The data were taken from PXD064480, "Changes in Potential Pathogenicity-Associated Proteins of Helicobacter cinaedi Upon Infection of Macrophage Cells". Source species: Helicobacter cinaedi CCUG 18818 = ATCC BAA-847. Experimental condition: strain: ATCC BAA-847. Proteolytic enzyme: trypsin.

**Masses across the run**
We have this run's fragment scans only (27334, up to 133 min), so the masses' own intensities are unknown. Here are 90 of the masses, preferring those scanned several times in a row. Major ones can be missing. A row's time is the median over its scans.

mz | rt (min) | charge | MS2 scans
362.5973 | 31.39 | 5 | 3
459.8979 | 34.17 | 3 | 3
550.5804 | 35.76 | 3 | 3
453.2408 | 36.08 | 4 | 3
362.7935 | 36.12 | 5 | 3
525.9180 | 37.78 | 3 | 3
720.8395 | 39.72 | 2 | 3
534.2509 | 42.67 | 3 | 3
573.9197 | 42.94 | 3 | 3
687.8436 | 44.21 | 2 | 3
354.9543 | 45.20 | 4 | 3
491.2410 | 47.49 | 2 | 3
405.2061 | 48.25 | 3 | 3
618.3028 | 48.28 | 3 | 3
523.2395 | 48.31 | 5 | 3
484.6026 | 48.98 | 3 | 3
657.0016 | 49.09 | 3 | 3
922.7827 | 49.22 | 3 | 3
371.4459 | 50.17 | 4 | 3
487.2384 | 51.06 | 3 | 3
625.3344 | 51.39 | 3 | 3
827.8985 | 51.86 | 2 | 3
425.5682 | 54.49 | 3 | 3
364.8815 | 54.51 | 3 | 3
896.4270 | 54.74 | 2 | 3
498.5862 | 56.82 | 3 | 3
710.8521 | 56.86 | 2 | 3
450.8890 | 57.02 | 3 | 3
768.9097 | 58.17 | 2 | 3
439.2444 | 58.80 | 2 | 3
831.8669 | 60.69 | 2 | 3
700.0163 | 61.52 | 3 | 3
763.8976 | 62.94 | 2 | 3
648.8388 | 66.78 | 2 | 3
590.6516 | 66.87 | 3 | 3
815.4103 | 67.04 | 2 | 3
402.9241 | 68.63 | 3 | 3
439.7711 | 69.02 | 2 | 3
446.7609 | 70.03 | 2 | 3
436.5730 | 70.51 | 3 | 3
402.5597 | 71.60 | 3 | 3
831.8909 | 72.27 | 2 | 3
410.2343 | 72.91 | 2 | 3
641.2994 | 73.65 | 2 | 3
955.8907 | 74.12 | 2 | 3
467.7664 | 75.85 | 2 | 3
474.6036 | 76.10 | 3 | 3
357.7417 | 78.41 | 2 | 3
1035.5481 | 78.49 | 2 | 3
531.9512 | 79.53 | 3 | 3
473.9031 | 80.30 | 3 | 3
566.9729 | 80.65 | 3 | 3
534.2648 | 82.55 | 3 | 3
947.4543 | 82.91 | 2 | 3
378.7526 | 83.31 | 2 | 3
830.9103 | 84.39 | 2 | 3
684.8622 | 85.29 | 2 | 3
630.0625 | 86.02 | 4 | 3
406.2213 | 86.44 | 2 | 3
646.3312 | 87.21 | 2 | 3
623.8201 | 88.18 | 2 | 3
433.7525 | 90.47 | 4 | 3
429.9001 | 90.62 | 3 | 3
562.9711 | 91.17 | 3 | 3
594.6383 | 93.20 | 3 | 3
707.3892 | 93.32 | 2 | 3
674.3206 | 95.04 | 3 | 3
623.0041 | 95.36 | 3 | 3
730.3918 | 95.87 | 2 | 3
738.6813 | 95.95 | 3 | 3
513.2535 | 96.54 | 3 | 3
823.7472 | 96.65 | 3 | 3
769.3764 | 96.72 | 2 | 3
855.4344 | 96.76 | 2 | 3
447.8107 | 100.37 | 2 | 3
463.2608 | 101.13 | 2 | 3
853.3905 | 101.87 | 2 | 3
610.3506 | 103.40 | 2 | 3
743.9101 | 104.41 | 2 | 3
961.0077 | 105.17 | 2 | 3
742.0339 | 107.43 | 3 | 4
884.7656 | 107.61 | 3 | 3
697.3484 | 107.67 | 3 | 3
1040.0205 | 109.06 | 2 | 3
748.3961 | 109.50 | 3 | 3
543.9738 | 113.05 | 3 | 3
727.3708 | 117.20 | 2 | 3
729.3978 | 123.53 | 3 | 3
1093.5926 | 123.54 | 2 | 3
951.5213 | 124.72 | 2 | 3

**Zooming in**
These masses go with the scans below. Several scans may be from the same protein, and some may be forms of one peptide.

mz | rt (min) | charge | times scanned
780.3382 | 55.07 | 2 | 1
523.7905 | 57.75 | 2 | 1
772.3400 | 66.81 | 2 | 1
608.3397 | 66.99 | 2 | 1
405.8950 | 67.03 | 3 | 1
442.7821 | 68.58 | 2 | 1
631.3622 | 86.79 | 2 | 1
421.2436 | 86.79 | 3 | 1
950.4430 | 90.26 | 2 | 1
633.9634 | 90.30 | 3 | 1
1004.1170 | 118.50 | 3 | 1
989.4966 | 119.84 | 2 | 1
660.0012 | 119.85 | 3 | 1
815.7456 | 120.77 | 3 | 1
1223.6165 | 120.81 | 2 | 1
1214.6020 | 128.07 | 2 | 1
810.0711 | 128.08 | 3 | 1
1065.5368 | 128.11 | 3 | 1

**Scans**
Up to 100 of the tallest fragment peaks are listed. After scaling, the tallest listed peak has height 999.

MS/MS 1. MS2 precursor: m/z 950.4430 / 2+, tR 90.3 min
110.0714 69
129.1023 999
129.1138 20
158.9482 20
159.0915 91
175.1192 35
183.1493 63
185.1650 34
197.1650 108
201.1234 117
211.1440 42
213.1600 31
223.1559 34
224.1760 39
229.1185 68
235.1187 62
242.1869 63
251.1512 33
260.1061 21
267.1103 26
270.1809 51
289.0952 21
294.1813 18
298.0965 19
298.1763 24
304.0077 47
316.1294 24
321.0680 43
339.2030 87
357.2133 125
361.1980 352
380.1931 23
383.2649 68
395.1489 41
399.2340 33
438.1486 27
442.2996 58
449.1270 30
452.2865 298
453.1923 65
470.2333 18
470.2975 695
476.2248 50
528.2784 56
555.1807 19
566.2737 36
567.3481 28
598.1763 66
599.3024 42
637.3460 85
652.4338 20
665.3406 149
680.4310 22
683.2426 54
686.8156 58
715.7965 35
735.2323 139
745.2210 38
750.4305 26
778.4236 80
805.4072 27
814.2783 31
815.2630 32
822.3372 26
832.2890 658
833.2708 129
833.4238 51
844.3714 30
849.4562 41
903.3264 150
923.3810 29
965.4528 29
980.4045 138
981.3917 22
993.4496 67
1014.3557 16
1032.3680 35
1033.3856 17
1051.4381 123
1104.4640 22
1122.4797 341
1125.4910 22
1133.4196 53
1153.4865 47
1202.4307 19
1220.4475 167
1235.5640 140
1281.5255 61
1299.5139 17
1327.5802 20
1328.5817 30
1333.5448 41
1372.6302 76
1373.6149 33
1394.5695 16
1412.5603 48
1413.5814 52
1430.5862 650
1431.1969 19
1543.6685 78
Ranked matches:
1. DLKLPISTEAPHC(+57.02)C(+57.02)QM | 99%
From: Rhodanese domain-containing protein (HCBAA847_0184, A0AAI8QG75)
Identified fragments: H immonium = 110.0714, internal LP-CO = 183.1493, a2 = 201.1234, internal LP = 211.1440, b2 = 229.1185, internal PH = 235.1187, internal LK = 242.1869, y2-H2O = 260.1061, internal C(+57.02)Q = 289.0952, internal HC(+57.02) = 298.0965, internal PIS = 298.1763, internal C(+57.02)C(+57.02) = 321.0680, b3-H2O = 339.2030, b3 = 357.2133, internal PHC(+57.02) = 395.1489, y3 = 438.1486, a4 = 442.2996, internal C(+57.02)C(+57.02)Q = 449.1270, b4-H2O = 452.2865, b4 = 470.2975, internal PHC(+57.02)C(+57.02) = 555.1807, b5 = 567.3481, y4 = 598.1763, internal PISTEA = 599.3024, b6 = 680.4310, internal PHC(+57.02)C(+57.02)Q = 683.2426, y12++ = 715.7965, y5 = 735.2323, y6-NH3 = 815.2630, y6 = 832.2890, y7 = 903.3264, y8-H2O = 1014.3557, y8 = 1032.3680, y9 = 1133.4196, y10-H2O = 1202.4307, y10 = 1220.4475, y12 = 1430.5862, y13 = 1543.6685

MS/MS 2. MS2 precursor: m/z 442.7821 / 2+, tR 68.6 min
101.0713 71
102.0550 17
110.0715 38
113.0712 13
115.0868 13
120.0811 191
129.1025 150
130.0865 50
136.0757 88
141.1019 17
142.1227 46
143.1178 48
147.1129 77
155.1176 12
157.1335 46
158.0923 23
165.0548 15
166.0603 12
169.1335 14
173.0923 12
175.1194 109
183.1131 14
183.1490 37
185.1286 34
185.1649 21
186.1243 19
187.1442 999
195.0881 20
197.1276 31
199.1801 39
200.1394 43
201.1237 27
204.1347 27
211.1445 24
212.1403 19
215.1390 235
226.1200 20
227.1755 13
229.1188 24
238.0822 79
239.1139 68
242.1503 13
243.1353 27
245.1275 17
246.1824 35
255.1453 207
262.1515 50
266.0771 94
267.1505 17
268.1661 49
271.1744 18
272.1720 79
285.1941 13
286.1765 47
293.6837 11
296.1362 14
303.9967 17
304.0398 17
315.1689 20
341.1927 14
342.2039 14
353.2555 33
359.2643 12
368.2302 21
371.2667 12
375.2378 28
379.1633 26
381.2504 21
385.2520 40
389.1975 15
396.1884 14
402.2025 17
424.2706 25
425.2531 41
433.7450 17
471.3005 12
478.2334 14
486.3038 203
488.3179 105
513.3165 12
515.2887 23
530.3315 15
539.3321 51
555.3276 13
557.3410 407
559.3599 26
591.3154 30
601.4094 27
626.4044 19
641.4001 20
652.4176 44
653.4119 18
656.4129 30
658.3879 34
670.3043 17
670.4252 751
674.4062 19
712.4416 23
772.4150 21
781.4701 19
Ranked matches:
1. TIIATLPR | 99%
From: Rhodanese domain-containing protein (HCBAA847_0184, A0AAI8QG75)
Identified fragments: internal IA-CO = 157.1335, y1-NH3 = 158.0923, internal AT = 173.0923, y1 = 175.1194, internal LP-CO = 183.1490, internal IA = 185.1286, a2 = 187.1442, b2-H2O = 197.1276, internal II-CO = 199.1801, internal LP = 211.1445, b2 = 215.1390, internal II = 227.1755, y2-NH3 = 255.1453, internal IAT-H2O = 268.1661, y2 = 272.1720, internal IAT = 286.1765, y3-NH3 = 368.2302, b4-H2O = 381.2504, y3 = 385.2520, y4 = 486.3038, y5-H2O = 539.3321, y5 = 557.3410, y6-H2O = 652.4176, y6 = 670.4252

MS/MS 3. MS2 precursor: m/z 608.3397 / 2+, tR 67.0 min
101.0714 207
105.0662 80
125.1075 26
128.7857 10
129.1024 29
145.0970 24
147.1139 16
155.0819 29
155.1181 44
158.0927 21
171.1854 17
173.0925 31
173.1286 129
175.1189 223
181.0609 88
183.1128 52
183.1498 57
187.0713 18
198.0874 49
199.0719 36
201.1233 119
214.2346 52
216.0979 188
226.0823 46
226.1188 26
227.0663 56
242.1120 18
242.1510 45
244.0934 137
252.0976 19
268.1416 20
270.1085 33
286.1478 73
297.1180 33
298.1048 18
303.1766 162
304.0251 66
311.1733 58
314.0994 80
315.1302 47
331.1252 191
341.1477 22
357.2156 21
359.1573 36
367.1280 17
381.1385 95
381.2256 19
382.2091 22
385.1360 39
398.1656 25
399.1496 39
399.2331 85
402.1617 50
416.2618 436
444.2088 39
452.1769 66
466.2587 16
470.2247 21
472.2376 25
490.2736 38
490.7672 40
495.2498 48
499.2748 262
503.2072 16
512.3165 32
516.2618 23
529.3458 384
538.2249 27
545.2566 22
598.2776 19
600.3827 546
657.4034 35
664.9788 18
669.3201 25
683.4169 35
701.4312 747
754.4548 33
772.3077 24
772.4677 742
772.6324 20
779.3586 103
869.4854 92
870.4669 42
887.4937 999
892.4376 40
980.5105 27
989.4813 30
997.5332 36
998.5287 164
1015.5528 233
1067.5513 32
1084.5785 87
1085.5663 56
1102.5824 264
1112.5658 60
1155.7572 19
Ranked matches:
1. LSQDATAILQR | 99%
From: Rhodanese domain-containing protein (HCBAA847_0184, A0AAI8QG75)
Identified fragments: Q immonium = 101.0714, internal AT-CO = 145.0970, internal AT-H2O = 155.0819, y1-NH3 = 158.0927, internal AT = 173.0925, a2 = 173.1286, y1 = 175.1189, b2-H2O = 183.1128, internal DA = 187.0713, internal SQ-H2O = 198.0874, b2 = 201.1233, internal SQ = 216.0979, internal LQ = 242.1510, internal QD = 244.0934, y2-NH3 = 286.1478, y2 = 303.1766, b3-H2O = 311.1733, internal QDA = 315.1302, internal SQD = 331.1252, internal ATAI = 357.2156, internal DATA = 359.1573, y3-NH3 = 399.2331, internal SQDA = 402.1617, y3 = 416.2618, b4 = 444.2088, y9-H2O++ = 499.2748, y4-NH3 = 512.3165, y4 = 529.3458, b6-H2O = 598.2776, y5 = 600.3827, b7-H2O = 669.3201, y6-H2O = 683.4169, y6 = 701.4312, y7-H2O = 754.4548, y7 = 772.4677, y8-H2O = 869.4854, y8-NH3 = 870.4669, y8 = 887.4937, y9-H2O = 997.5332, y9-NH3 = 998.5287, y9 = 1015.5528, y10-H2O = 1084.5785, y10-NH3 = 1085.5663, y10 = 1102.5824

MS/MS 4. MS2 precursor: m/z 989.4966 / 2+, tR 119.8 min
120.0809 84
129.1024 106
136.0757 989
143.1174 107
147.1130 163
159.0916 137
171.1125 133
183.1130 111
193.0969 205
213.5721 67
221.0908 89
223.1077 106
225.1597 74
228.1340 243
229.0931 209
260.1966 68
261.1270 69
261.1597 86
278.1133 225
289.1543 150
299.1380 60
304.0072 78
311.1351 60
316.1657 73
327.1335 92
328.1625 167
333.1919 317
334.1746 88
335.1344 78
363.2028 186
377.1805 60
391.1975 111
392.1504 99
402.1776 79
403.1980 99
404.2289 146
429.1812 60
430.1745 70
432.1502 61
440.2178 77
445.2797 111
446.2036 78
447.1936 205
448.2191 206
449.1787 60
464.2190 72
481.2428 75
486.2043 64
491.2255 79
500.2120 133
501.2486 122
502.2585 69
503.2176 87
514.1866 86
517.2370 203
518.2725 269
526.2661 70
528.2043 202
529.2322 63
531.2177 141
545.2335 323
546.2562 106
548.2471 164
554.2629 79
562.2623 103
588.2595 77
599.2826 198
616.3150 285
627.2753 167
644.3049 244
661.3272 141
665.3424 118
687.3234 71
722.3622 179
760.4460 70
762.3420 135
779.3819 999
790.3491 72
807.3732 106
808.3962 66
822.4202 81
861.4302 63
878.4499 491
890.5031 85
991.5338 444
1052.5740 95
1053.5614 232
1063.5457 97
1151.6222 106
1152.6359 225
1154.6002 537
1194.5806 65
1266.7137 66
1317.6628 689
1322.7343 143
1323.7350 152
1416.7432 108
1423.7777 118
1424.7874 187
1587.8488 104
Ranked matches:
1. LGYNNVYYLVGGFNAWK | 99%
From: Rhodanese domain-containing protein (HCBAA847_0184, A0AAI8QG75)
Identified fragments: F immonium = 120.0809, y1-H2O = 129.1024, Y immonium = 136.0757, a2 = 143.1174, y1 = 147.1130, W immonium = 159.0916, b2 = 171.1125, internal GY-CO = 193.0969, internal GY = 221.0908, internal NN = 229.0931, internal YN = 278.1133, internal YY-CO = 299.1380, b3-H2O = 316.1657, internal YY = 327.1335, internal NNV = 328.1625, y2 = 333.1919, b3 = 334.1746, internal GYN = 335.1344, internal NVY = 377.1805, y3 = 404.2289, internal YYL = 440.2178, b4 = 448.2191, internal GYNN = 449.1787, internal YNNV = 491.2255, y4-NH3 = 501.2486, y4 = 518.2725, b5-NH3 = 545.2335, b5 = 562.2623, b6-NH3 = 644.3049, b6 = 661.3272, y5 = 665.3424, y6 = 722.3622, y7 = 779.3819, b7-NH3 = 807.3732, y8-NH3 = 861.4302, y8 = 878.4499, y9 = 991.5338, y10 = 1154.6002, y11 = 1317.6628, y12 = 1416.7432
Probably co-isolated: GLGYYTGIVYETTLNALK [z=2] - b3 = 228.1340, y2 = 260.1966, b4 = 391.1975, y4 = 445.2797, b5 = 554.2629

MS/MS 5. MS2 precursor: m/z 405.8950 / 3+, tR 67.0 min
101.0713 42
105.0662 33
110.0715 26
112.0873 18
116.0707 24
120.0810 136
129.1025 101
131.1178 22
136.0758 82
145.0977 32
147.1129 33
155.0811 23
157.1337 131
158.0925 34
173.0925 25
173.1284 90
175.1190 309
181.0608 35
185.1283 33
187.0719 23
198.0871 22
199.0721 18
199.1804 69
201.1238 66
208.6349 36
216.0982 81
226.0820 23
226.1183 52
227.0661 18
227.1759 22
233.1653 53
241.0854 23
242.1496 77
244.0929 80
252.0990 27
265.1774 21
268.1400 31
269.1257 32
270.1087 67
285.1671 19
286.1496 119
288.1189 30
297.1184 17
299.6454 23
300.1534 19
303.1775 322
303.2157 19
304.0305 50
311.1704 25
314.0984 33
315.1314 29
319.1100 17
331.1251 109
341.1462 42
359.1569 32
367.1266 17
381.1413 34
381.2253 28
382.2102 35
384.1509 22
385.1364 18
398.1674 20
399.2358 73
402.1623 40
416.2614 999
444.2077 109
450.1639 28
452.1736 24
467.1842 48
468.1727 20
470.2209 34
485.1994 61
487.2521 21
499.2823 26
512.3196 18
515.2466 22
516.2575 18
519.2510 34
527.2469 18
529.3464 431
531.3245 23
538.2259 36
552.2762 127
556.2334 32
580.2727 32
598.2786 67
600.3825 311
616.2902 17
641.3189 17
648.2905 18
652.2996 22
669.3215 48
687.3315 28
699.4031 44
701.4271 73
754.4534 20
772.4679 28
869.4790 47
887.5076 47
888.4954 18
Same neutral mass as scan 3, at another charge and at about the same time. The peaks in common include scan 3's b4, y1, y2, y3, y4, y5, y6 and y7.
Ranked matches:
1. LSQDATAILQR | 99%
From: Rhodanese domain-containing protein (HCBAA847_0184, A0AAI8QG75)
Identified fragments: Q immonium = 101.0713, R-NH3 immonium = 112.0873, internal AT-CO = 145.0977, internal AT-H2O = 155.0811, internal AI-CO = 157.1337, y1-NH3 = 158.0925, internal AT = 173.0925, a2 = 173.1284, y1 = 175.1190, internal AI = 185.1283, internal DA = 187.0719, internal SQ-H2O = 198.0871, internal IL-CO = 199.1804, b2 = 201.1238, y3++ = 208.6349, internal SQ = 216.0982, internal IL = 227.1759, internal LQ = 242.1496, internal QD = 244.0929, y4++ = 265.1774, internal DAT-H2O = 270.1087, y2-H2O = 285.1671, y2-NH3 = 286.1496, internal DAT = 288.1189, y2 = 303.1775, b3-H2O = 311.1704, internal QDA = 315.1314, internal SQD = 331.1251, internal DATA = 359.1569, y3-NH3 = 399.2358, internal SQDA = 402.1623, y3 = 416.2614, b4 = 444.2077, a5 = 487.2521, y4-NH3 = 512.3196, b5 = 515.2466, y4 = 529.3464, b6-H2O = 598.2786, y5 = 600.3825, b6 = 616.2902, b7-H2O = 669.3215, b7 = 687.3315, y6 = 701.4271, y7-H2O = 754.4534, y7 = 772.4679, y8-H2O = 869.4790

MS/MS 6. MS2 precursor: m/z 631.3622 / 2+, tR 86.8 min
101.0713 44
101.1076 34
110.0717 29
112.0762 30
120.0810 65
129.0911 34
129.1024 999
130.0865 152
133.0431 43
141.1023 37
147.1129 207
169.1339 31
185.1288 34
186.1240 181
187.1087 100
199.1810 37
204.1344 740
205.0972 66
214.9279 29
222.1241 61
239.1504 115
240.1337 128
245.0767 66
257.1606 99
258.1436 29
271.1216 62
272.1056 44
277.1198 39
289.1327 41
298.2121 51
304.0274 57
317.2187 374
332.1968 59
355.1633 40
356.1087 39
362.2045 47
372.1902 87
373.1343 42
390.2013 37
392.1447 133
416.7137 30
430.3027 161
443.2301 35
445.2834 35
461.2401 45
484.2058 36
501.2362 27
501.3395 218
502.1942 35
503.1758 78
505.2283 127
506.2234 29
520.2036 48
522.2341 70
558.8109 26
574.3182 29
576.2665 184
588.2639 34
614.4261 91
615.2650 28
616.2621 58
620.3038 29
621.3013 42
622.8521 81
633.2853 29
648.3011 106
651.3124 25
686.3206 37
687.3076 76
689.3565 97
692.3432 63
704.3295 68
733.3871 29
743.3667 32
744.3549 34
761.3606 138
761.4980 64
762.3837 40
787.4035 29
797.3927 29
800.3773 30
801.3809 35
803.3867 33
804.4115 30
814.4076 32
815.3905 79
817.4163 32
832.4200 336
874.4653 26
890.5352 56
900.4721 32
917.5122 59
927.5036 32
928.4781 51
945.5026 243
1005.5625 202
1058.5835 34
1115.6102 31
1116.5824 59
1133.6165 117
Ranked matches:
1. KQDEFIALLGK | 99%
From: Rhodanese domain-containing protein (HCBAA847_0184, A0AAI8QG75)
Identified fragments: Q immonium = 101.0713, a1 = 101.1076, F immonium = 120.0810, y1-H2O = 129.1024, y1-NH3 = 130.0865, y1 = 147.1129, internal IA = 185.1288, y2-H2O = 186.1240, y2-NH3 = 187.1087, y2 = 204.1344, b2-H2O = 239.1504, b2-NH3 = 240.1337, internal DE = 245.0767, b2 = 257.1606, internal EF = 277.1198, internal IAL = 298.2121, y3 = 317.2187, internal FIA = 332.1968, b3-NH3 = 355.1633, b3 = 372.1902, internal QDE = 373.1343, internal EFI = 390.2013, internal DEF = 392.1447, b7++ = 416.7137, y4 = 430.3027, internal FIAL = 445.2834, internal EFIA = 461.2401, b4-NH3 = 484.2058, b4 = 501.2362, y5 = 501.3395, internal DEFI = 505.2283, internal QDEF = 520.2036, y6 = 614.4261, a5 = 620.3038, prec-NH3++ = 622.8521, b5 = 648.3011, b6-H2O = 743.3667, b6-NH3 = 744.3549, y7 = 761.4980, b7-H2O = 814.4076, b7-NH3 = 815.3905, b7 = 832.4200, y8 = 890.5352, a8 = 917.5122, b8-NH3 = 928.4781, b8 = 945.5026, y9 = 1005.5625, b9 = 1058.5835, b10 = 1115.6102, y10 = 1133.6165
Probably co-isolated: C(+57.02)KPVNTFVHESLADVQAVC(+57.02)SQK [z=4] - b2 = 289.1327, y3 = 362.2045, y4 = 522.2341, y5 = 621.3013, y6 = 692.3432

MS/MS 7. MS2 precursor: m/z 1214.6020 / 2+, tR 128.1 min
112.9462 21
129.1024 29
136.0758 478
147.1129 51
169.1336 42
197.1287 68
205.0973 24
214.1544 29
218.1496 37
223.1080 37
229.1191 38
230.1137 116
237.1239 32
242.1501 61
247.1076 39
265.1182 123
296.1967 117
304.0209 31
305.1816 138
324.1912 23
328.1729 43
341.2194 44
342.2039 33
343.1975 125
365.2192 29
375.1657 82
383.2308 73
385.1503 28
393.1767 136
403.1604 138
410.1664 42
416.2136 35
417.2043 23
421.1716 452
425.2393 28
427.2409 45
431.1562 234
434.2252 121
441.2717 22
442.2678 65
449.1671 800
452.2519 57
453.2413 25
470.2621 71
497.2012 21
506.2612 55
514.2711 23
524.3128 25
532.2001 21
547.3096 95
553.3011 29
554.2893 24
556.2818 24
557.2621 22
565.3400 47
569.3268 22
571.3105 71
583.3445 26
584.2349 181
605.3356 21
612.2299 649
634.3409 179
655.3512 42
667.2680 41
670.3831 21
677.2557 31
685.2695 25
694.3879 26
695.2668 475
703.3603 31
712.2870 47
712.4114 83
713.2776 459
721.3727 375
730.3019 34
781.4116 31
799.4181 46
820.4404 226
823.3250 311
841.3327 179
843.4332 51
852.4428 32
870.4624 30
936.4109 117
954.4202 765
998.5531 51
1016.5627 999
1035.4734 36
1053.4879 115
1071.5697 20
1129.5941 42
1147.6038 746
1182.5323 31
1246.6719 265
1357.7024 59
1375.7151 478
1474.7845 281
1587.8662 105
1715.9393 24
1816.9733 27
Ranked matches:
1. (-17.03)-QSSYYTQLVEVMPVVSSLESAK | 99%
From: Rhodanese domain-containing protein (HCBAA847_0184, A0AAI8QG75)
Identified fragments: y1-H2O = 129.1024, Y immonium = 136.0758, y1 = 147.1129, internal PV-CO = 169.1336, internal PV = 197.1287, internal QL-CO = 214.1544, y2 = 218.1496, internal VE = 229.1191, internal TQ = 230.1137, internal YT-CO = 237.1239, internal QL = 242.1501, internal YT-H2O = 247.1076, internal YT = 265.1182, internal PVV = 296.1967, y3 = 305.1816, internal LVE-H2O = 324.1912, internal QLV = 341.2194, internal LVE = 342.2039, internal TQL = 343.1975, internal YTQ-H2O = 375.1657, internal PVVS = 383.2308, internal YTQ = 393.1767, y4-H2O = 416.2136, a4 = 421.1716, internal VMPV = 427.2409, b4-H2O = 431.1562, y4 = 434.2252, internal LVEV = 441.2717, internal TQLV = 442.2678, b4 = 449.1671, internal QLVE = 470.2621, internal YTQL = 506.2612, y5 = 547.3096, internal PVVSSL = 583.3445, a5 = 584.2349, b5 = 612.2299, y6 = 634.3409, b6-H2O = 695.2668, y7-H2O = 703.3603, b6 = 713.2776, y7 = 721.3727, y8 = 820.4404, b7-H2O = 823.3250, b7 = 841.3327, b8-H2O = 936.4109, b8 = 954.4202, y10-H2O = 998.5531, y10 = 1016.5627, b9-H2O = 1035.4734, b9 = 1053.4879, y11-H2O = 1129.5941, y11 = 1147.6038, b10 = 1182.5323, y12 = 1246.6719, y13-H2O = 1357.7024, y13 = 1375.7151, y14 = 1474.7845, y15 = 1587.8662, y16 = 1715.9393, y17 = 1816.9733

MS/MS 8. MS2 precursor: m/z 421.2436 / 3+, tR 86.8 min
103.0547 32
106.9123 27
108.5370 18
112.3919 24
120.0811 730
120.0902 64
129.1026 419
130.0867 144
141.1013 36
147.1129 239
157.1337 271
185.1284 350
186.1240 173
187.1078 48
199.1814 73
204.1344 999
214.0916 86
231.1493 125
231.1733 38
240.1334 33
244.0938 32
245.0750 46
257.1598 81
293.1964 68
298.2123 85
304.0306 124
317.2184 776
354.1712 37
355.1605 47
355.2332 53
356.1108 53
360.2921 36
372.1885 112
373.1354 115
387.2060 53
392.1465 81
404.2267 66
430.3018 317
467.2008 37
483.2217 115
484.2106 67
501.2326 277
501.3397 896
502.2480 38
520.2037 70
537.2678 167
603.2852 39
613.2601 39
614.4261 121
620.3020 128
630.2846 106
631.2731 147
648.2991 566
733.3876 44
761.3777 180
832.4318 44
The same neutral mass as scan 6, in a different charge state and at about the same time. The peaks in common include scan 6's b4, b5, y1, y2, y3, y4, y5 and y6.
Ranked matches:
1. KQDEFIALLGK | 99%
From: Rhodanese domain-containing protein (HCBAA847_0184, A0AAI8QG75)
Identified fragments: b2-H2O++ = 120.0811, y1-H2O = 129.1026, y1-NH3 = 130.0867, y1 = 147.1129, internal IA-CO = 157.1337, internal IA = 185.1284, y2-H2O = 186.1240, y2-NH3 = 187.1078, y2 = 204.1344, b2-NH3 = 240.1334, internal QD = 244.0938, internal DE = 245.0750, b2 = 257.1598, internal IAL = 298.2123, y3 = 317.2184, b3-NH3 = 355.1605, internal ALLG = 355.2332, b3 = 372.1885, internal QDE = 373.1354, internal DEF = 392.1465, y4 = 430.3018, b4-H2O = 483.2217, b4 = 501.2326, y5 = 501.3397, internal QDEF = 520.2037, y6 = 614.4261, a5 = 620.3020, b5-H2O = 630.2846, b5-NH3 = 631.2731, b5 = 648.2991, a6 = 733.3876, b6 = 761.3777

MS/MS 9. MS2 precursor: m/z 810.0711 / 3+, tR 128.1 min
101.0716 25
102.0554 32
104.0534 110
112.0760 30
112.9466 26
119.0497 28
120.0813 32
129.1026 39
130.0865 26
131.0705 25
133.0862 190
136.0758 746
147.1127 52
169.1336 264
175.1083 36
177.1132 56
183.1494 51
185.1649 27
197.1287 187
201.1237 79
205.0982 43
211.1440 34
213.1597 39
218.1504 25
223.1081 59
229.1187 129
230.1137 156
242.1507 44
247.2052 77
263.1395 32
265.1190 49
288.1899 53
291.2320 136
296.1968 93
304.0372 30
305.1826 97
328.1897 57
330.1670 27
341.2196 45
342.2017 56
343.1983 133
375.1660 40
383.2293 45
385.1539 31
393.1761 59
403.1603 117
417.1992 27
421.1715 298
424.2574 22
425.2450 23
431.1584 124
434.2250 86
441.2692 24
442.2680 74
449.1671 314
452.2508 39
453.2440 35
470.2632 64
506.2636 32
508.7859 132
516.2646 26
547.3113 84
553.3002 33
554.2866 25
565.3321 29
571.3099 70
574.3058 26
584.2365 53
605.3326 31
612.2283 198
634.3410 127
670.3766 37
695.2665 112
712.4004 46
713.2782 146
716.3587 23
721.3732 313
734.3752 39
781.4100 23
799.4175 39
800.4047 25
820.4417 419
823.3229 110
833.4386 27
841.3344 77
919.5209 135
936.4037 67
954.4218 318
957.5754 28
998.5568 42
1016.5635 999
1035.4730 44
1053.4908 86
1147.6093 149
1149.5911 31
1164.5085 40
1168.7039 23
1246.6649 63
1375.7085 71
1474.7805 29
Same neutral mass as scan 7, in a different charge state and at about the same time. Shared peaks include scan 7's y6, y7, y8, y10, y11, y12, y13 and y14.
Ranked matches:
1. (-17.03)-QSSYYTQLVEVMPVVSSLESAK | 99%
From: Rhodanese domain-containing protein (HCBAA847_0184, A0AAI8QG75)
Identified fragments: Q immonium = 101.0716, E immonium = 102.0554, M immonium = 104.0534, y1-H2O = 129.1026, y1-NH3 = 130.0865, Y immonium = 136.0758, y1 = 147.1127, internal PV-CO = 169.1336, internal LV-CO = 185.1649, internal PV = 197.1287, y2-NH3 = 201.1237, internal LV = 213.1597, y2 = 218.1504, internal VE = 229.1187, internal TQ = 230.1137, internal QL = 242.1507, internal YT = 265.1190, internal PVV = 296.1968, y3 = 305.1826, internal VEV = 328.1897, internal SLE = 330.1670, internal QLV = 341.2196, internal LVE = 342.2017, internal TQL = 343.1983, internal YTQ-H2O = 375.1660, internal PVVS = 383.2293, internal YTQ = 393.1761, y4-NH3 = 417.1992, a4 = 421.1715, b4-H2O = 431.1584, y4 = 434.2250, internal LVEV = 441.2692, internal TQLV = 442.2680, b4 = 449.1671, internal QLVE = 470.2632, internal YTQL = 506.2636, y10++ = 508.7859, y5 = 547.3113, y11++ = 574.3058, a5 = 584.2365, b5 = 612.2283, y6 = 634.3410, b6-H2O = 695.2665, b6 = 713.2782, y7 = 721.3732, y8 = 820.4417, b7-H2O = 823.3229, b7 = 841.3344, b8-H2O = 936.4037, b8 = 954.4218, y10-H2O = 998.5568, y10 = 1016.5635, b9-H2O = 1035.4730, b9 = 1053.4908, y11 = 1147.6093, y12 = 1246.6649, y13 = 1375.7085, y14 = 1474.7805

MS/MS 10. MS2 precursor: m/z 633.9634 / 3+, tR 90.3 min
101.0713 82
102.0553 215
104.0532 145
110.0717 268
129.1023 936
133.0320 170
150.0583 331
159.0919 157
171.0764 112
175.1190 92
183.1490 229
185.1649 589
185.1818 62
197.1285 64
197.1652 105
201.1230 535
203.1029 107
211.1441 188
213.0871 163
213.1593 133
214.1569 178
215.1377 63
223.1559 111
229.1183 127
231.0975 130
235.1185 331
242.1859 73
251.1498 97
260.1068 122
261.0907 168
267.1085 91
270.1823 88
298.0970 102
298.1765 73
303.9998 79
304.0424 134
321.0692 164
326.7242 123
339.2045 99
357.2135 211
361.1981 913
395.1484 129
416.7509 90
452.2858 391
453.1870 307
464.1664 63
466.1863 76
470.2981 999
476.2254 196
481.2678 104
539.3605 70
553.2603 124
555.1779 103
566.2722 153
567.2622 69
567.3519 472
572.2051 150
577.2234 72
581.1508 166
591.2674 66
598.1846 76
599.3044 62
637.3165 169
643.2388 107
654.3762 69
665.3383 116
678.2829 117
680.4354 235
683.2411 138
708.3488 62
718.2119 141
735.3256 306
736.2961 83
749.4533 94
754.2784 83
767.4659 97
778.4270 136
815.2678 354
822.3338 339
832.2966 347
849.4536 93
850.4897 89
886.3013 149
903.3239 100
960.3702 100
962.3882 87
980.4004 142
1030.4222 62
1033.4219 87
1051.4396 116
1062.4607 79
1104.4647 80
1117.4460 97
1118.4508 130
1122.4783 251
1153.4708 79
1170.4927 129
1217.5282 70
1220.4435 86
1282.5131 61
The same neutral mass as scan 1, at another charge and at about the same time. The peaks in common include scan 1's b3, b4, b5, b6, y4, y6, y7 and y10.
Ranked matches:
1. DLKLPISTEAPHC(+57.02)C(+57.02)QM | 99%
From: Rhodanese domain-containing protein (HCBAA847_0184, A0AAI8QG75)
Identified fragments: Q immonium = 101.0713, E immonium = 102.0553, M immonium = 104.0532, H immonium = 110.0717, y1 = 150.0583, a2 = 201.1230, b2 = 229.1183, y2-H2O = 260.1068, y2-NH3 = 261.0907, internal PIS = 298.1765, b3-H2O = 339.2045, b3 = 357.2135, internal PHC(+57.02) = 395.1484, b4-H2O = 452.2858, internal APHC(+57.02) = 466.1863, b4 = 470.2981, internal PHC(+57.02)C(+57.02) = 555.1779, b5 = 567.3519, y4-NH3 = 581.1508, y4 = 598.1846, internal PISTEA = 599.3044, b6 = 680.4354, internal PHC(+57.02)C(+57.02)Q = 683.2411, y5-NH3 = 718.2119, b7-H2O = 749.4533, b7 = 767.4659, y6-NH3 = 815.2678, y6 = 832.2966, y7-NH3 = 886.3013, y7 = 903.3239, y10 = 1220.4435

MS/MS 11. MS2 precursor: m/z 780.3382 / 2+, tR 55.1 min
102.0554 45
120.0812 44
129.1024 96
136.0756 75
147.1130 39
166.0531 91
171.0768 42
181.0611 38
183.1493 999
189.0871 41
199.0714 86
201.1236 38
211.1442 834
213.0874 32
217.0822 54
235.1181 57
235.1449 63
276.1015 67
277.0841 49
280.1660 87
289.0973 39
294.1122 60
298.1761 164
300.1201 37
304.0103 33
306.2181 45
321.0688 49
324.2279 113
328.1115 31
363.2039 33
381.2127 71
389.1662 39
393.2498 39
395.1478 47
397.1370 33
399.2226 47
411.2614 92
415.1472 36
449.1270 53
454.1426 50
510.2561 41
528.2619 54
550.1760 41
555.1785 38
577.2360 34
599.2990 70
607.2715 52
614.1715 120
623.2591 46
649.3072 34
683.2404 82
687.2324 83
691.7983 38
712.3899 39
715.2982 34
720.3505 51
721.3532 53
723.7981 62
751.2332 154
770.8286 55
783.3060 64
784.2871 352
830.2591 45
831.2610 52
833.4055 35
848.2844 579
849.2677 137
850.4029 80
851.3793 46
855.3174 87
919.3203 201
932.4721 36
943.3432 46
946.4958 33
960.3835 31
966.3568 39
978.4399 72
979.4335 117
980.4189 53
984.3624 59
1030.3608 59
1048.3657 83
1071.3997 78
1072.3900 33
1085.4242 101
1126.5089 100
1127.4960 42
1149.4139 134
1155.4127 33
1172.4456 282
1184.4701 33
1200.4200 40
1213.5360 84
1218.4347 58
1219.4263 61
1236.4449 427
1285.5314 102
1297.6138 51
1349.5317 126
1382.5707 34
Ranked matches:
1. LPISTEAPHC(+57.02)C(+57.02)QM(+15.99) | 99%
From: Rhodanese domain-containing protein (HCBAA847_0184, A0AAI8QG75)
Identified fragments: E immonium = 102.0554, y1 = 166.0531, internal ST-H2O = 171.0768, a2 = 183.1493, internal ST = 189.0871, internal IS = 201.1236, b2 = 211.1442, internal PH = 235.1181, y2-H2O = 276.1015, y2-NH3 = 277.0841, internal PIS-H2O = 280.1660, internal C(+57.02)Q = 289.0973, y2 = 294.1122, internal PIS = 298.1761, b3-H2O = 306.2181, internal C(+57.02)C(+57.02) = 321.0688, b3 = 324.2279, internal STEA = 389.1662, b4-H2O = 393.2498, internal PHC(+57.02) = 395.1478, internal PIST = 399.2226, b4 = 411.2614, internal C(+57.02)C(+57.02)Q = 449.1270, y3 = 454.1426, y4-CH4SO = 550.1760, internal PHC(+57.02)C(+57.02) = 555.1785, y4 = 614.1715, internal PHC(+57.02)C(+57.02)Q = 683.2404, y5-CH4SO = 687.2324, y12-CH4SO++ = 691.7983, b7 = 712.3899, y12++ = 723.7981, y5 = 751.2332, y6-CH4SO = 784.2871, y6-NH3 = 831.2610, y6 = 848.2844, y7 = 919.3203, b9 = 946.4958, y8-CH4SO = 984.3624, y8-H2O = 1030.3608, y8 = 1048.3657, y9 = 1149.4139, y10-CH4SO = 1172.4456, y10-H2O = 1218.4347, y10-NH3 = 1219.4263, y10 = 1236.4449, y11-CH4SO = 1285.5314, y11 = 1349.5317

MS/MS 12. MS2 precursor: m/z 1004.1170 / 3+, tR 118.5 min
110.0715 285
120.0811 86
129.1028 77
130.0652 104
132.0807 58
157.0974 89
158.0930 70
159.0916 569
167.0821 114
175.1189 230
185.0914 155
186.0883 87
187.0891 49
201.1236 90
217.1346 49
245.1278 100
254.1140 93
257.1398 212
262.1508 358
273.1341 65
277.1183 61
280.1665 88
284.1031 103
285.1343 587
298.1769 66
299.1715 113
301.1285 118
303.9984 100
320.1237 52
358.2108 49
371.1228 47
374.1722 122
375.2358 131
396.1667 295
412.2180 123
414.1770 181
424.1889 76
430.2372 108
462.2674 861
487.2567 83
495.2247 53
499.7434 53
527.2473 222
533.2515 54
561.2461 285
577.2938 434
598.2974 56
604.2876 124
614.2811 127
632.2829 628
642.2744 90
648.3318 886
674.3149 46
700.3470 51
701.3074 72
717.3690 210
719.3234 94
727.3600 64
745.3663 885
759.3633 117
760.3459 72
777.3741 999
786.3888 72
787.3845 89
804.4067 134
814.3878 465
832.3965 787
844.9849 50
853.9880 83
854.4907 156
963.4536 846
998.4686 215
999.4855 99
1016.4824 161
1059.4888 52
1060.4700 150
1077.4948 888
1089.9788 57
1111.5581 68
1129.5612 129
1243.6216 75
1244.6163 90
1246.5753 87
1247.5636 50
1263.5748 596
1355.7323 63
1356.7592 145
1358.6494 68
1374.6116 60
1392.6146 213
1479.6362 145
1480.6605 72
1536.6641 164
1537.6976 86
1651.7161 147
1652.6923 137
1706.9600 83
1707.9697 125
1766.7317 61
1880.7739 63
Ranked matches:
1. HFEFALSPSLNDN(+0.98)GSEWNWEADSLSR at M+1 | 90%
From: Rhodanese domain-containing protein (HCBAA847_0184, A0AAI8QG75)
Identified fragments: H immonium = 110.0715, F immonium = 120.0811, internal SP-CO = 157.0974, y1-NH3 = 158.0930, W immonium = 159.0916, internal SP-H2O = 167.0821, y1 = 175.1189, internal SP = 185.0914, internal LS = 201.1236, y2-NH3 = 245.1278, a2 = 257.1398, y2 = 262.1508, internal WN-CO = 273.1341, internal FE = 277.1183, internal LSP-H2O = 280.1665, b2 = 285.1343, internal LSP = 298.1769, internal WN = 301.1285, y3-NH3 = 358.2108, y3 = 375.2358, b3-H2O = 396.1667, internal PSLN = 412.2180, b3 = 414.1770, internal FEF = 424.1889, y4 = 462.2674, internal FEFA = 495.2247, b9-H2O++ = 499.7434, internal PSLND = 527.2473, a4 = 533.2515, b4 = 561.2461, y5 = 577.2938, a5 = 604.2876, b5 = 632.2829, internal PSLNDN(+0.98) = 642.2744, y6 = 648.3318, a6 = 717.3690, b6-H2O = 727.3600, b6 = 745.3663, y7-H2O = 759.3633, y7-NH3 = 760.3459, y7 = 777.3741, a7 = 804.4067, b7-H2O = 814.3878, b7 = 832.3965, y8 = 963.4536, b9-H2O = 998.4686, b9 = 1016.4824, y9-H2O = 1059.4888, y9-NH3 = 1060.4700, y9 = 1077.4948, b10-H2O = 1111.5581, b10 = 1129.5612, b11 = 1243.6216, b11 13C = 1244.6163, y10 = 1263.5748, b12 = 1358.6494, y11 = 1392.6146, y12 = 1479.6362, y13 = 1536.6641, y15 = 1766.7317, y16 = 1880.7739

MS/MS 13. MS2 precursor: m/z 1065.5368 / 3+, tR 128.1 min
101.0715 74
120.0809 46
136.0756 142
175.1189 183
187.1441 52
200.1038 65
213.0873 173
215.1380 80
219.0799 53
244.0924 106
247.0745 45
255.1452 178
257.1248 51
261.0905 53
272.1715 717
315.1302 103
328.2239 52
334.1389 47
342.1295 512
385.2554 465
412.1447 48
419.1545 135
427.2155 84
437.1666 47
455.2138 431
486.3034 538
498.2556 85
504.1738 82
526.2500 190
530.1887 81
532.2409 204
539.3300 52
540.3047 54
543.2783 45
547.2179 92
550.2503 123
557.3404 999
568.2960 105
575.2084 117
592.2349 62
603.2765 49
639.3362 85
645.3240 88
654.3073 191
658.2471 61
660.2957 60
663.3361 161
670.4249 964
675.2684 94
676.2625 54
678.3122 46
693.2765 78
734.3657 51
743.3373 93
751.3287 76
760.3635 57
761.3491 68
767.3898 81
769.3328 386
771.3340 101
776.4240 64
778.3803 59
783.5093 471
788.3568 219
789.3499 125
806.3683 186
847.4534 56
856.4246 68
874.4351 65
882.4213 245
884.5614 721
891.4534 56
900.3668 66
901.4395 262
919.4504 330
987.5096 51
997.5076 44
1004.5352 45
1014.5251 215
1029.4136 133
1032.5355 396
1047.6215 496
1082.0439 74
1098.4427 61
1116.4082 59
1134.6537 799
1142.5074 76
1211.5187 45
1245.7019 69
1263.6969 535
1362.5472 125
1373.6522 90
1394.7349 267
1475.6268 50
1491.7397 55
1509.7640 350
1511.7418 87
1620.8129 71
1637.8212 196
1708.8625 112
Compared with scan 2, the neutral mass is about 2310.04 Da heavier. Recurring here: that scan's y1, y2, y3, y4, y5 and y6.
Ranked matches:
1. AGQN(+0.98)GYTIILPDELAQDMESYTIIATLPR | 90%
From: Rhodanese domain-containing protein (HCBAA847_0184, A0AAI8QG75)
Identified fragments: a2 = 101.0715, Y immonium = 136.0756, y1 = 175.1189, internal TI-CO = 187.1441, internal AQ = 200.1038, internal PD = 213.0873, internal TI = 215.1380, internal DM-CO = 219.0799, internal QN(+0.98) = 244.0924, internal DM = 247.0745, y2-NH3 = 255.1452, b3 = 257.1248, internal ME = 261.0905, y2 = 272.1715, internal AQD = 315.1302, internal TII = 328.2239, internal PDE = 342.1295, y3 = 385.2554, b5-NH3 = 412.1447, internal N(+0.98)GYT = 437.1666, internal LPDE = 455.2138, y4 = 486.3034, internal QDME = 504.1738, internal PDELA = 526.2500, y5-H2O = 539.3300, y5 = 557.3404, b6-NH3 = 575.2084, b6 = 592.2349, internal PDELAQ = 654.3073, y6 = 670.4249, b7-H2O = 675.2684, b7-NH3 = 676.2625, y7 = 783.5093, b8-H2O = 788.3568, b8 = 806.3683, y8 = 884.5614, a9 = 891.4534, b9-H2O = 901.4395, b9 = 919.4504, a10 = 1004.5352, b10-H2O = 1014.5251, b10 = 1032.5355, y9 = 1047.6215, y19++ = 1082.0439, y10 = 1134.6537, y11 = 1263.6969, b13 = 1373.6522, y12 = 1394.7349, y13-H2O = 1491.7397, y13 = 1509.7640, y14 = 1637.8212, y15 = 1708.8625

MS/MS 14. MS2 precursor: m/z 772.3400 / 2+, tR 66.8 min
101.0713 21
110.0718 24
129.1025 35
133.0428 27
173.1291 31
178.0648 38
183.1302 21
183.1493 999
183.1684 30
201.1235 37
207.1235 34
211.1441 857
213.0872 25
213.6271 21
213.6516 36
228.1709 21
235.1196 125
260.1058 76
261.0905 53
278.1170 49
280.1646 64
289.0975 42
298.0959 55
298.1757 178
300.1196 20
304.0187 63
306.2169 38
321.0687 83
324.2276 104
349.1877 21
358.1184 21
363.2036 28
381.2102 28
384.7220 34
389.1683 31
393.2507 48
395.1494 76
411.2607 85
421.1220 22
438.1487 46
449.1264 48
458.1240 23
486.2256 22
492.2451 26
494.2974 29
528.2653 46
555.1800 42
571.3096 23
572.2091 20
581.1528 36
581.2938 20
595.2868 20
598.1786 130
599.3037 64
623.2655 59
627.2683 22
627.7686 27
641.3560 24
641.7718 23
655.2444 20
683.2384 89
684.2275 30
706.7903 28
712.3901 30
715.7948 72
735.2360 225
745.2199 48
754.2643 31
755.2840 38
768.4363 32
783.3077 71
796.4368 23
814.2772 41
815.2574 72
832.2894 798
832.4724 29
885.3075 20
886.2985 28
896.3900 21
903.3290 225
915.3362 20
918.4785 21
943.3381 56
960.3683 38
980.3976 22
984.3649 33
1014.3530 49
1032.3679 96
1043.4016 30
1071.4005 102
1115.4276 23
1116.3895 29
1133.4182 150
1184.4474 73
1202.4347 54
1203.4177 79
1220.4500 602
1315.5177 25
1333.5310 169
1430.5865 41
Compared with scan 11, this peptide measures about 16.00 Da lighter. The peaks in common include that scan's b2, b3, b4 and b7. Moved by the same mass: that scan's y2 to 278.1170, y3 to 438.1487, y4 to 598.1786, y5 to 735.2360, y6 to 832.2894.
Ranked matches:
1. LPISTEAPHC(+57.02)C(+57.02)QM | 99%
From: Rhodanese domain-containing protein (HCBAA847_0184, A0AAI8QG75)
Identified fragments: Q immonium = 101.0713, H immonium = 110.0718, C(cam) immonium = 133.0428, internal IS-CO = 173.1291, a2 = 183.1493, internal IS = 201.1235, internal PH-CO = 207.1235, b2 = 211.1441, internal PH = 235.1196, y2-H2O = 260.1058, y2-NH3 = 261.0905, y2 = 278.1170, internal PIS-H2O = 280.1646, internal C(+57.02)Q = 289.0975, internal HC(+57.02) = 298.0959, internal PIS = 298.1757, b3-H2O = 306.2169, internal C(+57.02)C(+57.02) = 321.0687, b3 = 324.2276, internal STEA = 389.1683, b4-H2O = 393.2507, internal PHC(+57.02) = 395.1494, b4 = 411.2607, y3-NH3 = 421.1220, y3 = 438.1487, internal C(+57.02)C(+57.02)Q = 449.1264, internal HC(+57.02)C(+57.02) = 458.1240, b5-H2O = 494.2974, internal PISTE = 528.2653, internal PHC(+57.02)C(+57.02) = 555.1800, y4-NH3 = 581.1528, y4 = 598.1786, internal PISTEA = 599.3037, b6 = 641.3560, internal PHC(+57.02)C(+57.02)Q = 683.2384, y12-H2O++ = 706.7903, b7 = 712.3901, y12++ = 715.7948, y5 = 735.2360, y6-NH3 = 815.2574, y6 = 832.2894, y7-NH3 = 886.2985, y7 = 903.3290, y8-H2O = 1014.3530, y8 = 1032.3679, y9-NH3 = 1116.3895, y9 = 1133.4182, y10-H2O = 1202.4347, y10-NH3 = 1203.4177, y10 = 1220.4500, y11-H2O = 1315.5177, y11 = 1333.5310, y12 = 1430.5865

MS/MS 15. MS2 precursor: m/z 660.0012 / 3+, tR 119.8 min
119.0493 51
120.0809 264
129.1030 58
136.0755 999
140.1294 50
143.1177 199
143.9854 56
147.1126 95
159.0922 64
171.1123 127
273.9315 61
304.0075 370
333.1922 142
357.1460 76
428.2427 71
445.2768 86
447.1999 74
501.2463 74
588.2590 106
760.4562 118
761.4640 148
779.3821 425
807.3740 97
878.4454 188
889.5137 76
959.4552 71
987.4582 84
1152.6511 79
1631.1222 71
The same neutral mass as scan 4, at another charge and at about the same time. The peaks in common include scan 4's b2, y1, y2, y7 and y8.
Ranked matches:
1. LGYNNVYYLVGGFNAWK | 90%
From: Rhodanese domain-containing protein (HCBAA847_0184, A0AAI8QG75)
Identified fragments: F immonium = 120.0809, y1-H2O = 129.1030, Y immonium = 136.0755, a2 = 143.1177, y1 = 147.1126, W immonium = 159.0922, b2 = 171.1123, y2 = 333.1922, y4-NH3 = 501.2463, y7 = 779.3821, b7-NH3 = 807.3740, y8 = 878.4454, a8 = 959.4552, b8 = 987.4582

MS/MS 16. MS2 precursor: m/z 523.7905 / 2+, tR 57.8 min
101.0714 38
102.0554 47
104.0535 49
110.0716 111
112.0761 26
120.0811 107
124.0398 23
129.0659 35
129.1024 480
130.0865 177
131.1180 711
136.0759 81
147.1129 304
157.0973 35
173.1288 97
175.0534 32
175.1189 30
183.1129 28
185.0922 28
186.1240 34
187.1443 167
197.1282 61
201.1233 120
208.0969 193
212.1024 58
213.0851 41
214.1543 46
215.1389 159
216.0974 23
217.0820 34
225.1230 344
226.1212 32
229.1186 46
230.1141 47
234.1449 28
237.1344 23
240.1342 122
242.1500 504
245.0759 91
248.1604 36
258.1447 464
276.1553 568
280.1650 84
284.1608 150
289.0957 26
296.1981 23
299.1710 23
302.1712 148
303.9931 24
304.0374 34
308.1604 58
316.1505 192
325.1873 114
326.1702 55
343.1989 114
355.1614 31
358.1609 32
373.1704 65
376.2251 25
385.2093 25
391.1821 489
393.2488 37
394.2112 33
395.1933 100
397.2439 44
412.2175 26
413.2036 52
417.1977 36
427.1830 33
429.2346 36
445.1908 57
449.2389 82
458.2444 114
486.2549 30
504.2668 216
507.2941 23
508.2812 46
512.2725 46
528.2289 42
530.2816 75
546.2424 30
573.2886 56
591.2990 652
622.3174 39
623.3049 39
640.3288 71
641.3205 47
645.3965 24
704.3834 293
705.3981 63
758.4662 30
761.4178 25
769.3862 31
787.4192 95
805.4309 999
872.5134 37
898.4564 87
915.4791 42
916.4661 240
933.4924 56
Ranked matches:
1. LQTLSIDEK | 99%
From: Rhodanese domain-containing protein (HCBAA847_0184, A0AAI8QG75)
Identified fragments: Q immonium = 101.0714, E immonium = 102.0554, y1-H2O = 129.1024, y1-NH3 = 130.0865, y1 = 147.1129, internal LS-CO = 173.1288, internal LS-H2O = 183.1129, internal TL-CO = 187.1443, internal TL-H2O = 197.1282, internal LS = 201.1233, internal QT-H2O = 212.1024, a2 = 214.1543, internal TL = 215.1389, internal DE-CO = 217.0820, b2-NH3 = 225.1230, internal ID = 229.1186, internal QT = 230.1141, b2 = 242.1500, internal DE = 245.0759, y2-H2O = 258.1447, y2 = 276.1553, internal TLS-H2O = 284.1608, internal TLS = 302.1712, internal SID = 316.1505, b3-H2O = 325.1873, b3-NH3 = 326.1702, b3 = 343.1989, internal IDE = 358.1609, y3-H2O = 373.1704, y3 = 391.1821, y7-H2O++ = 394.2112, internal LSID = 429.2346, internal SIDE = 445.1908, y8-H2O++ = 458.2444, y4-H2O = 486.2549, y4 = 504.2668, y5-H2O = 573.2886, y5 = 591.2990, y6 = 704.3834, y7-H2O = 787.4192, y7 = 805.4309, y8-H2O = 915.4791, y8-NH3 = 916.4661, y8 = 933.4924

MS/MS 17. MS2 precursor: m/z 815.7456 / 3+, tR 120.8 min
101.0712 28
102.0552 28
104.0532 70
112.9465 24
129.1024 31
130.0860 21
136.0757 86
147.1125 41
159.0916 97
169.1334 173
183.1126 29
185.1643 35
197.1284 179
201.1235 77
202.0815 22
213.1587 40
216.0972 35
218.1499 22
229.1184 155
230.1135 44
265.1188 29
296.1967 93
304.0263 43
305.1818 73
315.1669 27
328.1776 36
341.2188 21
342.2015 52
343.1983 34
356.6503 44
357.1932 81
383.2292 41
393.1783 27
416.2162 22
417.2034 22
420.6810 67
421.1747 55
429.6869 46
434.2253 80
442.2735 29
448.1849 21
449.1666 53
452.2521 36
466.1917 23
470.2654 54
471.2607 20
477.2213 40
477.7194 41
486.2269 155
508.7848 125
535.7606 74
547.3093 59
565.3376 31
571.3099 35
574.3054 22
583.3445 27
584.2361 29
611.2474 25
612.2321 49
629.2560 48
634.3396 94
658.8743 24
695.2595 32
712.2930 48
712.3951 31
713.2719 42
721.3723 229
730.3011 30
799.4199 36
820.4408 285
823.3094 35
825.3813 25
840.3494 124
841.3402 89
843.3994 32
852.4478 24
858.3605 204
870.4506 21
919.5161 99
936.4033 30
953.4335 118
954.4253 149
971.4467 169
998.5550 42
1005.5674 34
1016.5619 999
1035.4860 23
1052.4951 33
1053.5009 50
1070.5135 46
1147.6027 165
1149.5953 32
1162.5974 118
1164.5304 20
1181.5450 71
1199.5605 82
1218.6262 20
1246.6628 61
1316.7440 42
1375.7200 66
Against scan 9, the neutral mass is about 17.02 Da heavier. Shared peaks include scan 9's y7, y8, y10, y10++, y11, y11++, y12 and y13. Shifted by that mass: that scan's b4 to 466.1917, b5 to 629.2560, b6 to 730.3011, b7 to 858.3605, b8 to 971.4467.
Ranked matches:
1. QSSYYTQLVEVMPVVSSLESAK | 99%
From: Rhodanese domain-containing protein (HCBAA847_0184, A0AAI8QG75)
Identified fragments: a1 = 101.0712, E immonium = 102.0552, M immonium = 104.0532, y1-H2O = 129.1024, y1-NH3 = 130.0860, Y immonium = 136.0757, y1 = 147.1125, internal PV-CO = 169.1334, internal LV-CO = 185.1643, internal PV = 197.1284, y2-NH3 = 201.1235, internal LV = 213.1587, b2 = 216.0972, y2 = 218.1499, internal VE = 229.1184, internal TQ = 230.1135, internal YT = 265.1188, internal PVV = 296.1967, y3 = 305.1818, internal QLV = 341.2188, internal LVE = 342.2015, internal TQL = 343.1983, internal PVVS = 383.2292, internal YTQ = 393.1783, y4-H2O = 416.2162, y4 = 434.2253, b4-H2O = 448.1849, b4-NH3 = 449.1666, b4 = 466.1917, y10++ = 508.7848, y5 = 547.3093, y11++ = 574.3054, internal PVVSSL = 583.3445, b5-H2O = 611.2474, b5-NH3 = 612.2321, b5 = 629.2560, y6 = 634.3396, b6-H2O = 712.2930, b6-NH3 = 713.2719, y7 = 721.3723, b6 = 730.3011, y8 = 820.4408, b7-H2O = 840.3494, b7-NH3 = 841.3402, b7 = 858.3605, y9 = 919.5161, b8-H2O = 953.4335, b8-NH3 = 954.4253, b8 = 971.4467, y10-H2O = 998.5550, y10 = 1016.5619, b9-H2O = 1052.4951, b9 = 1070.5135, y11 = 1147.6027, b10-H2O = 1181.5450, b10 = 1199.5605, y12 = 1246.6628, y13 = 1375.7200

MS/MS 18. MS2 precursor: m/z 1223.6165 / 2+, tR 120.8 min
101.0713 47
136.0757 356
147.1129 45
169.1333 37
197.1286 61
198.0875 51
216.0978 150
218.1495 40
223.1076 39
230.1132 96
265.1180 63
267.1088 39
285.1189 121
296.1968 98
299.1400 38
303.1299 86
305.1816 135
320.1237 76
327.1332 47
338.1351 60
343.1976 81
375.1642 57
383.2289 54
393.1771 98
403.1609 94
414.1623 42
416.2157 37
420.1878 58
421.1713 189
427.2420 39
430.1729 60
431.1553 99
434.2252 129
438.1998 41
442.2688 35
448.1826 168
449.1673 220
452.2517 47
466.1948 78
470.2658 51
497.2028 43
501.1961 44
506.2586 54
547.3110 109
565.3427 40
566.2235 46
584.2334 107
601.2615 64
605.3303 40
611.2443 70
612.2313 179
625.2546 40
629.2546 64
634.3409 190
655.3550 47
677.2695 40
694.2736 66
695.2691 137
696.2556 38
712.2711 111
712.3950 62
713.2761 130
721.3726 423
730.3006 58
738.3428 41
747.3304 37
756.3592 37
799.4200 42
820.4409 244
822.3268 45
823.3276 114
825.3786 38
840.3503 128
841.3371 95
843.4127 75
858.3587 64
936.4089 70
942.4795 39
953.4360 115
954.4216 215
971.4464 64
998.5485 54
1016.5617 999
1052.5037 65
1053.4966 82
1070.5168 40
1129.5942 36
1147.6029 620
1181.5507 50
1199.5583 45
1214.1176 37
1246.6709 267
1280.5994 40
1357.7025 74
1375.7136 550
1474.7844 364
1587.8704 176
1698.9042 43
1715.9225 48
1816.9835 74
Ranked matches:
1. QSSYYTQLVEVMPVVSSLESAK at M+1 | 99%
From: Rhodanese domain-containing protein (HCBAA847_0184, A0AAI8QG75)
Identified fragments: a1 = 101.0713, Y immonium = 136.0757, y1 = 147.1129, internal PV-CO = 169.1333, internal PV = 197.1286, b2-H2O = 198.0875, b2 = 216.0978, y2 = 218.1495, internal TQ = 230.1132, internal YT = 265.1180, b3-H2O = 285.1189, internal PVV = 296.1968, internal YY-CO = 299.1400, b3 = 303.1299, y3 = 305.1816, internal SSY-H2O = 320.1237, internal YY = 327.1332, internal SSY = 338.1351, internal TQL = 343.1976, internal YTQ-H2O = 375.1642, internal PVVS = 383.2289, internal YTQ = 393.1771, y4-H2O = 416.2157, y4 = 434.2252, a4 = 438.1998, internal TQLV = 442.2688, b4-H2O = 448.1826, b4-NH3 = 449.1673, b4 = 466.1948, internal SSYY = 501.1961, internal YTQL = 506.2586, y5 = 547.3110, a5 = 601.2615, b5-H2O = 611.2443, b5-NH3 = 612.2313, b5 = 629.2546, y6 = 634.3409, b6-NH3 = 713.2761, y7 = 721.3726, b6 = 730.3006, y8 = 820.4409, b7-H2O = 840.3503, b7-NH3 = 841.3371, b7 = 858.3587, b8-H2O = 953.4360, b8-NH3 = 954.4216, b8 = 971.4464, y10-H2O = 998.5485, y10 = 1016.5617, b9-H2O = 1052.5037, b9-NH3 = 1053.4966, b9 = 1070.5168, y11-H2O = 1129.5942, y11 = 1147.6029, b10-H2O = 1181.5507, b10 = 1199.5583, prec-H2O++ = 1214.1176, y12 = 1246.6709, y13-H2O = 1357.7025, y13 = 1375.7136, y14 = 1474.7844, y15 = 1587.8704, y16-NH3 = 1698.9042, y16 = 1715.9225, y17 = 1816.9835

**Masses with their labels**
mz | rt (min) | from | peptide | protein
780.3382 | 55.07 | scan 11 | LPISTEAPHC(+57.02)C(+57.02)QM(+15.99) | Rhodanese domain-containing protein (A0AAI8QG75)
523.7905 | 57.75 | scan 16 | LQTLSIDEK | Rhodanese domain-containing protein (A0AAI8QG75)
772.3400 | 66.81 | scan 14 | LPISTEAPHC(+57.02)C(+57.02)QM | Rhodanese domain-containing protein (A0AAI8QG75)
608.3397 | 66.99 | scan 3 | LSQDATAILQR | Rhodanese domain-containing protein (A0AAI8QG75)
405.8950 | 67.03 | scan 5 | LSQDATAILQR | Rhodanese domain-containing protein (A0AAI8QG75)
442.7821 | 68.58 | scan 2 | TIIATLPR | Rhodanese domain-containing protein (A0AAI8QG75)
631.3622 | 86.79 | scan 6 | KQDEFIALLGK | Rhodanese domain-containing protein (A0AAI8QG75)
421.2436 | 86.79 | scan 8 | KQDEFIALLGK | Rhodanese domain-containing protein (A0AAI8QG75)
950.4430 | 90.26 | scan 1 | DLKLPISTEAPHC(+57.02)C(+57.02)QM | Rhodanese domain-containing protein (A0AAI8QG75)
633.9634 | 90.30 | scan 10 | DLKLPISTEAPHC(+57.02)C(+57.02)QM | Rhodanese domain-containing protein (A0AAI8QG75)
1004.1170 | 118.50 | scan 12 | HFEFALSPSLNDN(+0.98)GSEWNWEADSLSR at M+1 | Rhodanese domain-containing protein (A0AAI8QG75)
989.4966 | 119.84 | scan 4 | LGYNNVYYLVGGFNAWK | Rhodanese domain-containing protein (A0AAI8QG75)
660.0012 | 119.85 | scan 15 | LGYNNVYYLVGGFNAWK | Rhodanese domain-containing protein (A0AAI8QG75)
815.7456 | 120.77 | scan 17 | QSSYYTQLVEVMPVVSSLESAK | Rhodanese domain-containing protein (A0AAI8QG75)
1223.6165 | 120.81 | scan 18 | QSSYYTQLVEVMPVVSSLESAK at M+1 | Rhodanese domain-containing protein (A0AAI8QG75)
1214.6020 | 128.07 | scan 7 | (-17.03)-QSSYYTQLVEVMPVVSSLESAK | Rhodanese domain-containing protein (A0AAI8QG75)
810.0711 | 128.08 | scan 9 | (-17.03)-QSSYYTQLVEVMPVVSSLESAK | Rhodanese domain-containing protein (A0AAI8QG75)
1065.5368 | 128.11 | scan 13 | AGQN(+0.98)GYTIILPDELAQDMESYTIIATLPR | Rhodanese domain-containing protein (A0AAI8QG75)

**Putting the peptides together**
- Scans 1, 2, 3, 4, 5, 6, 7, 8, 9, 10, 11, 12, 13, 14, 15, 16, 17 and 18: 10 peptides of Rhodanese domain-containing protein (HCBAA847_0184, A0AAI8QG75). These scans cover residues 33-54, 69-117, 130-166 and 198-230 of its 230 residues.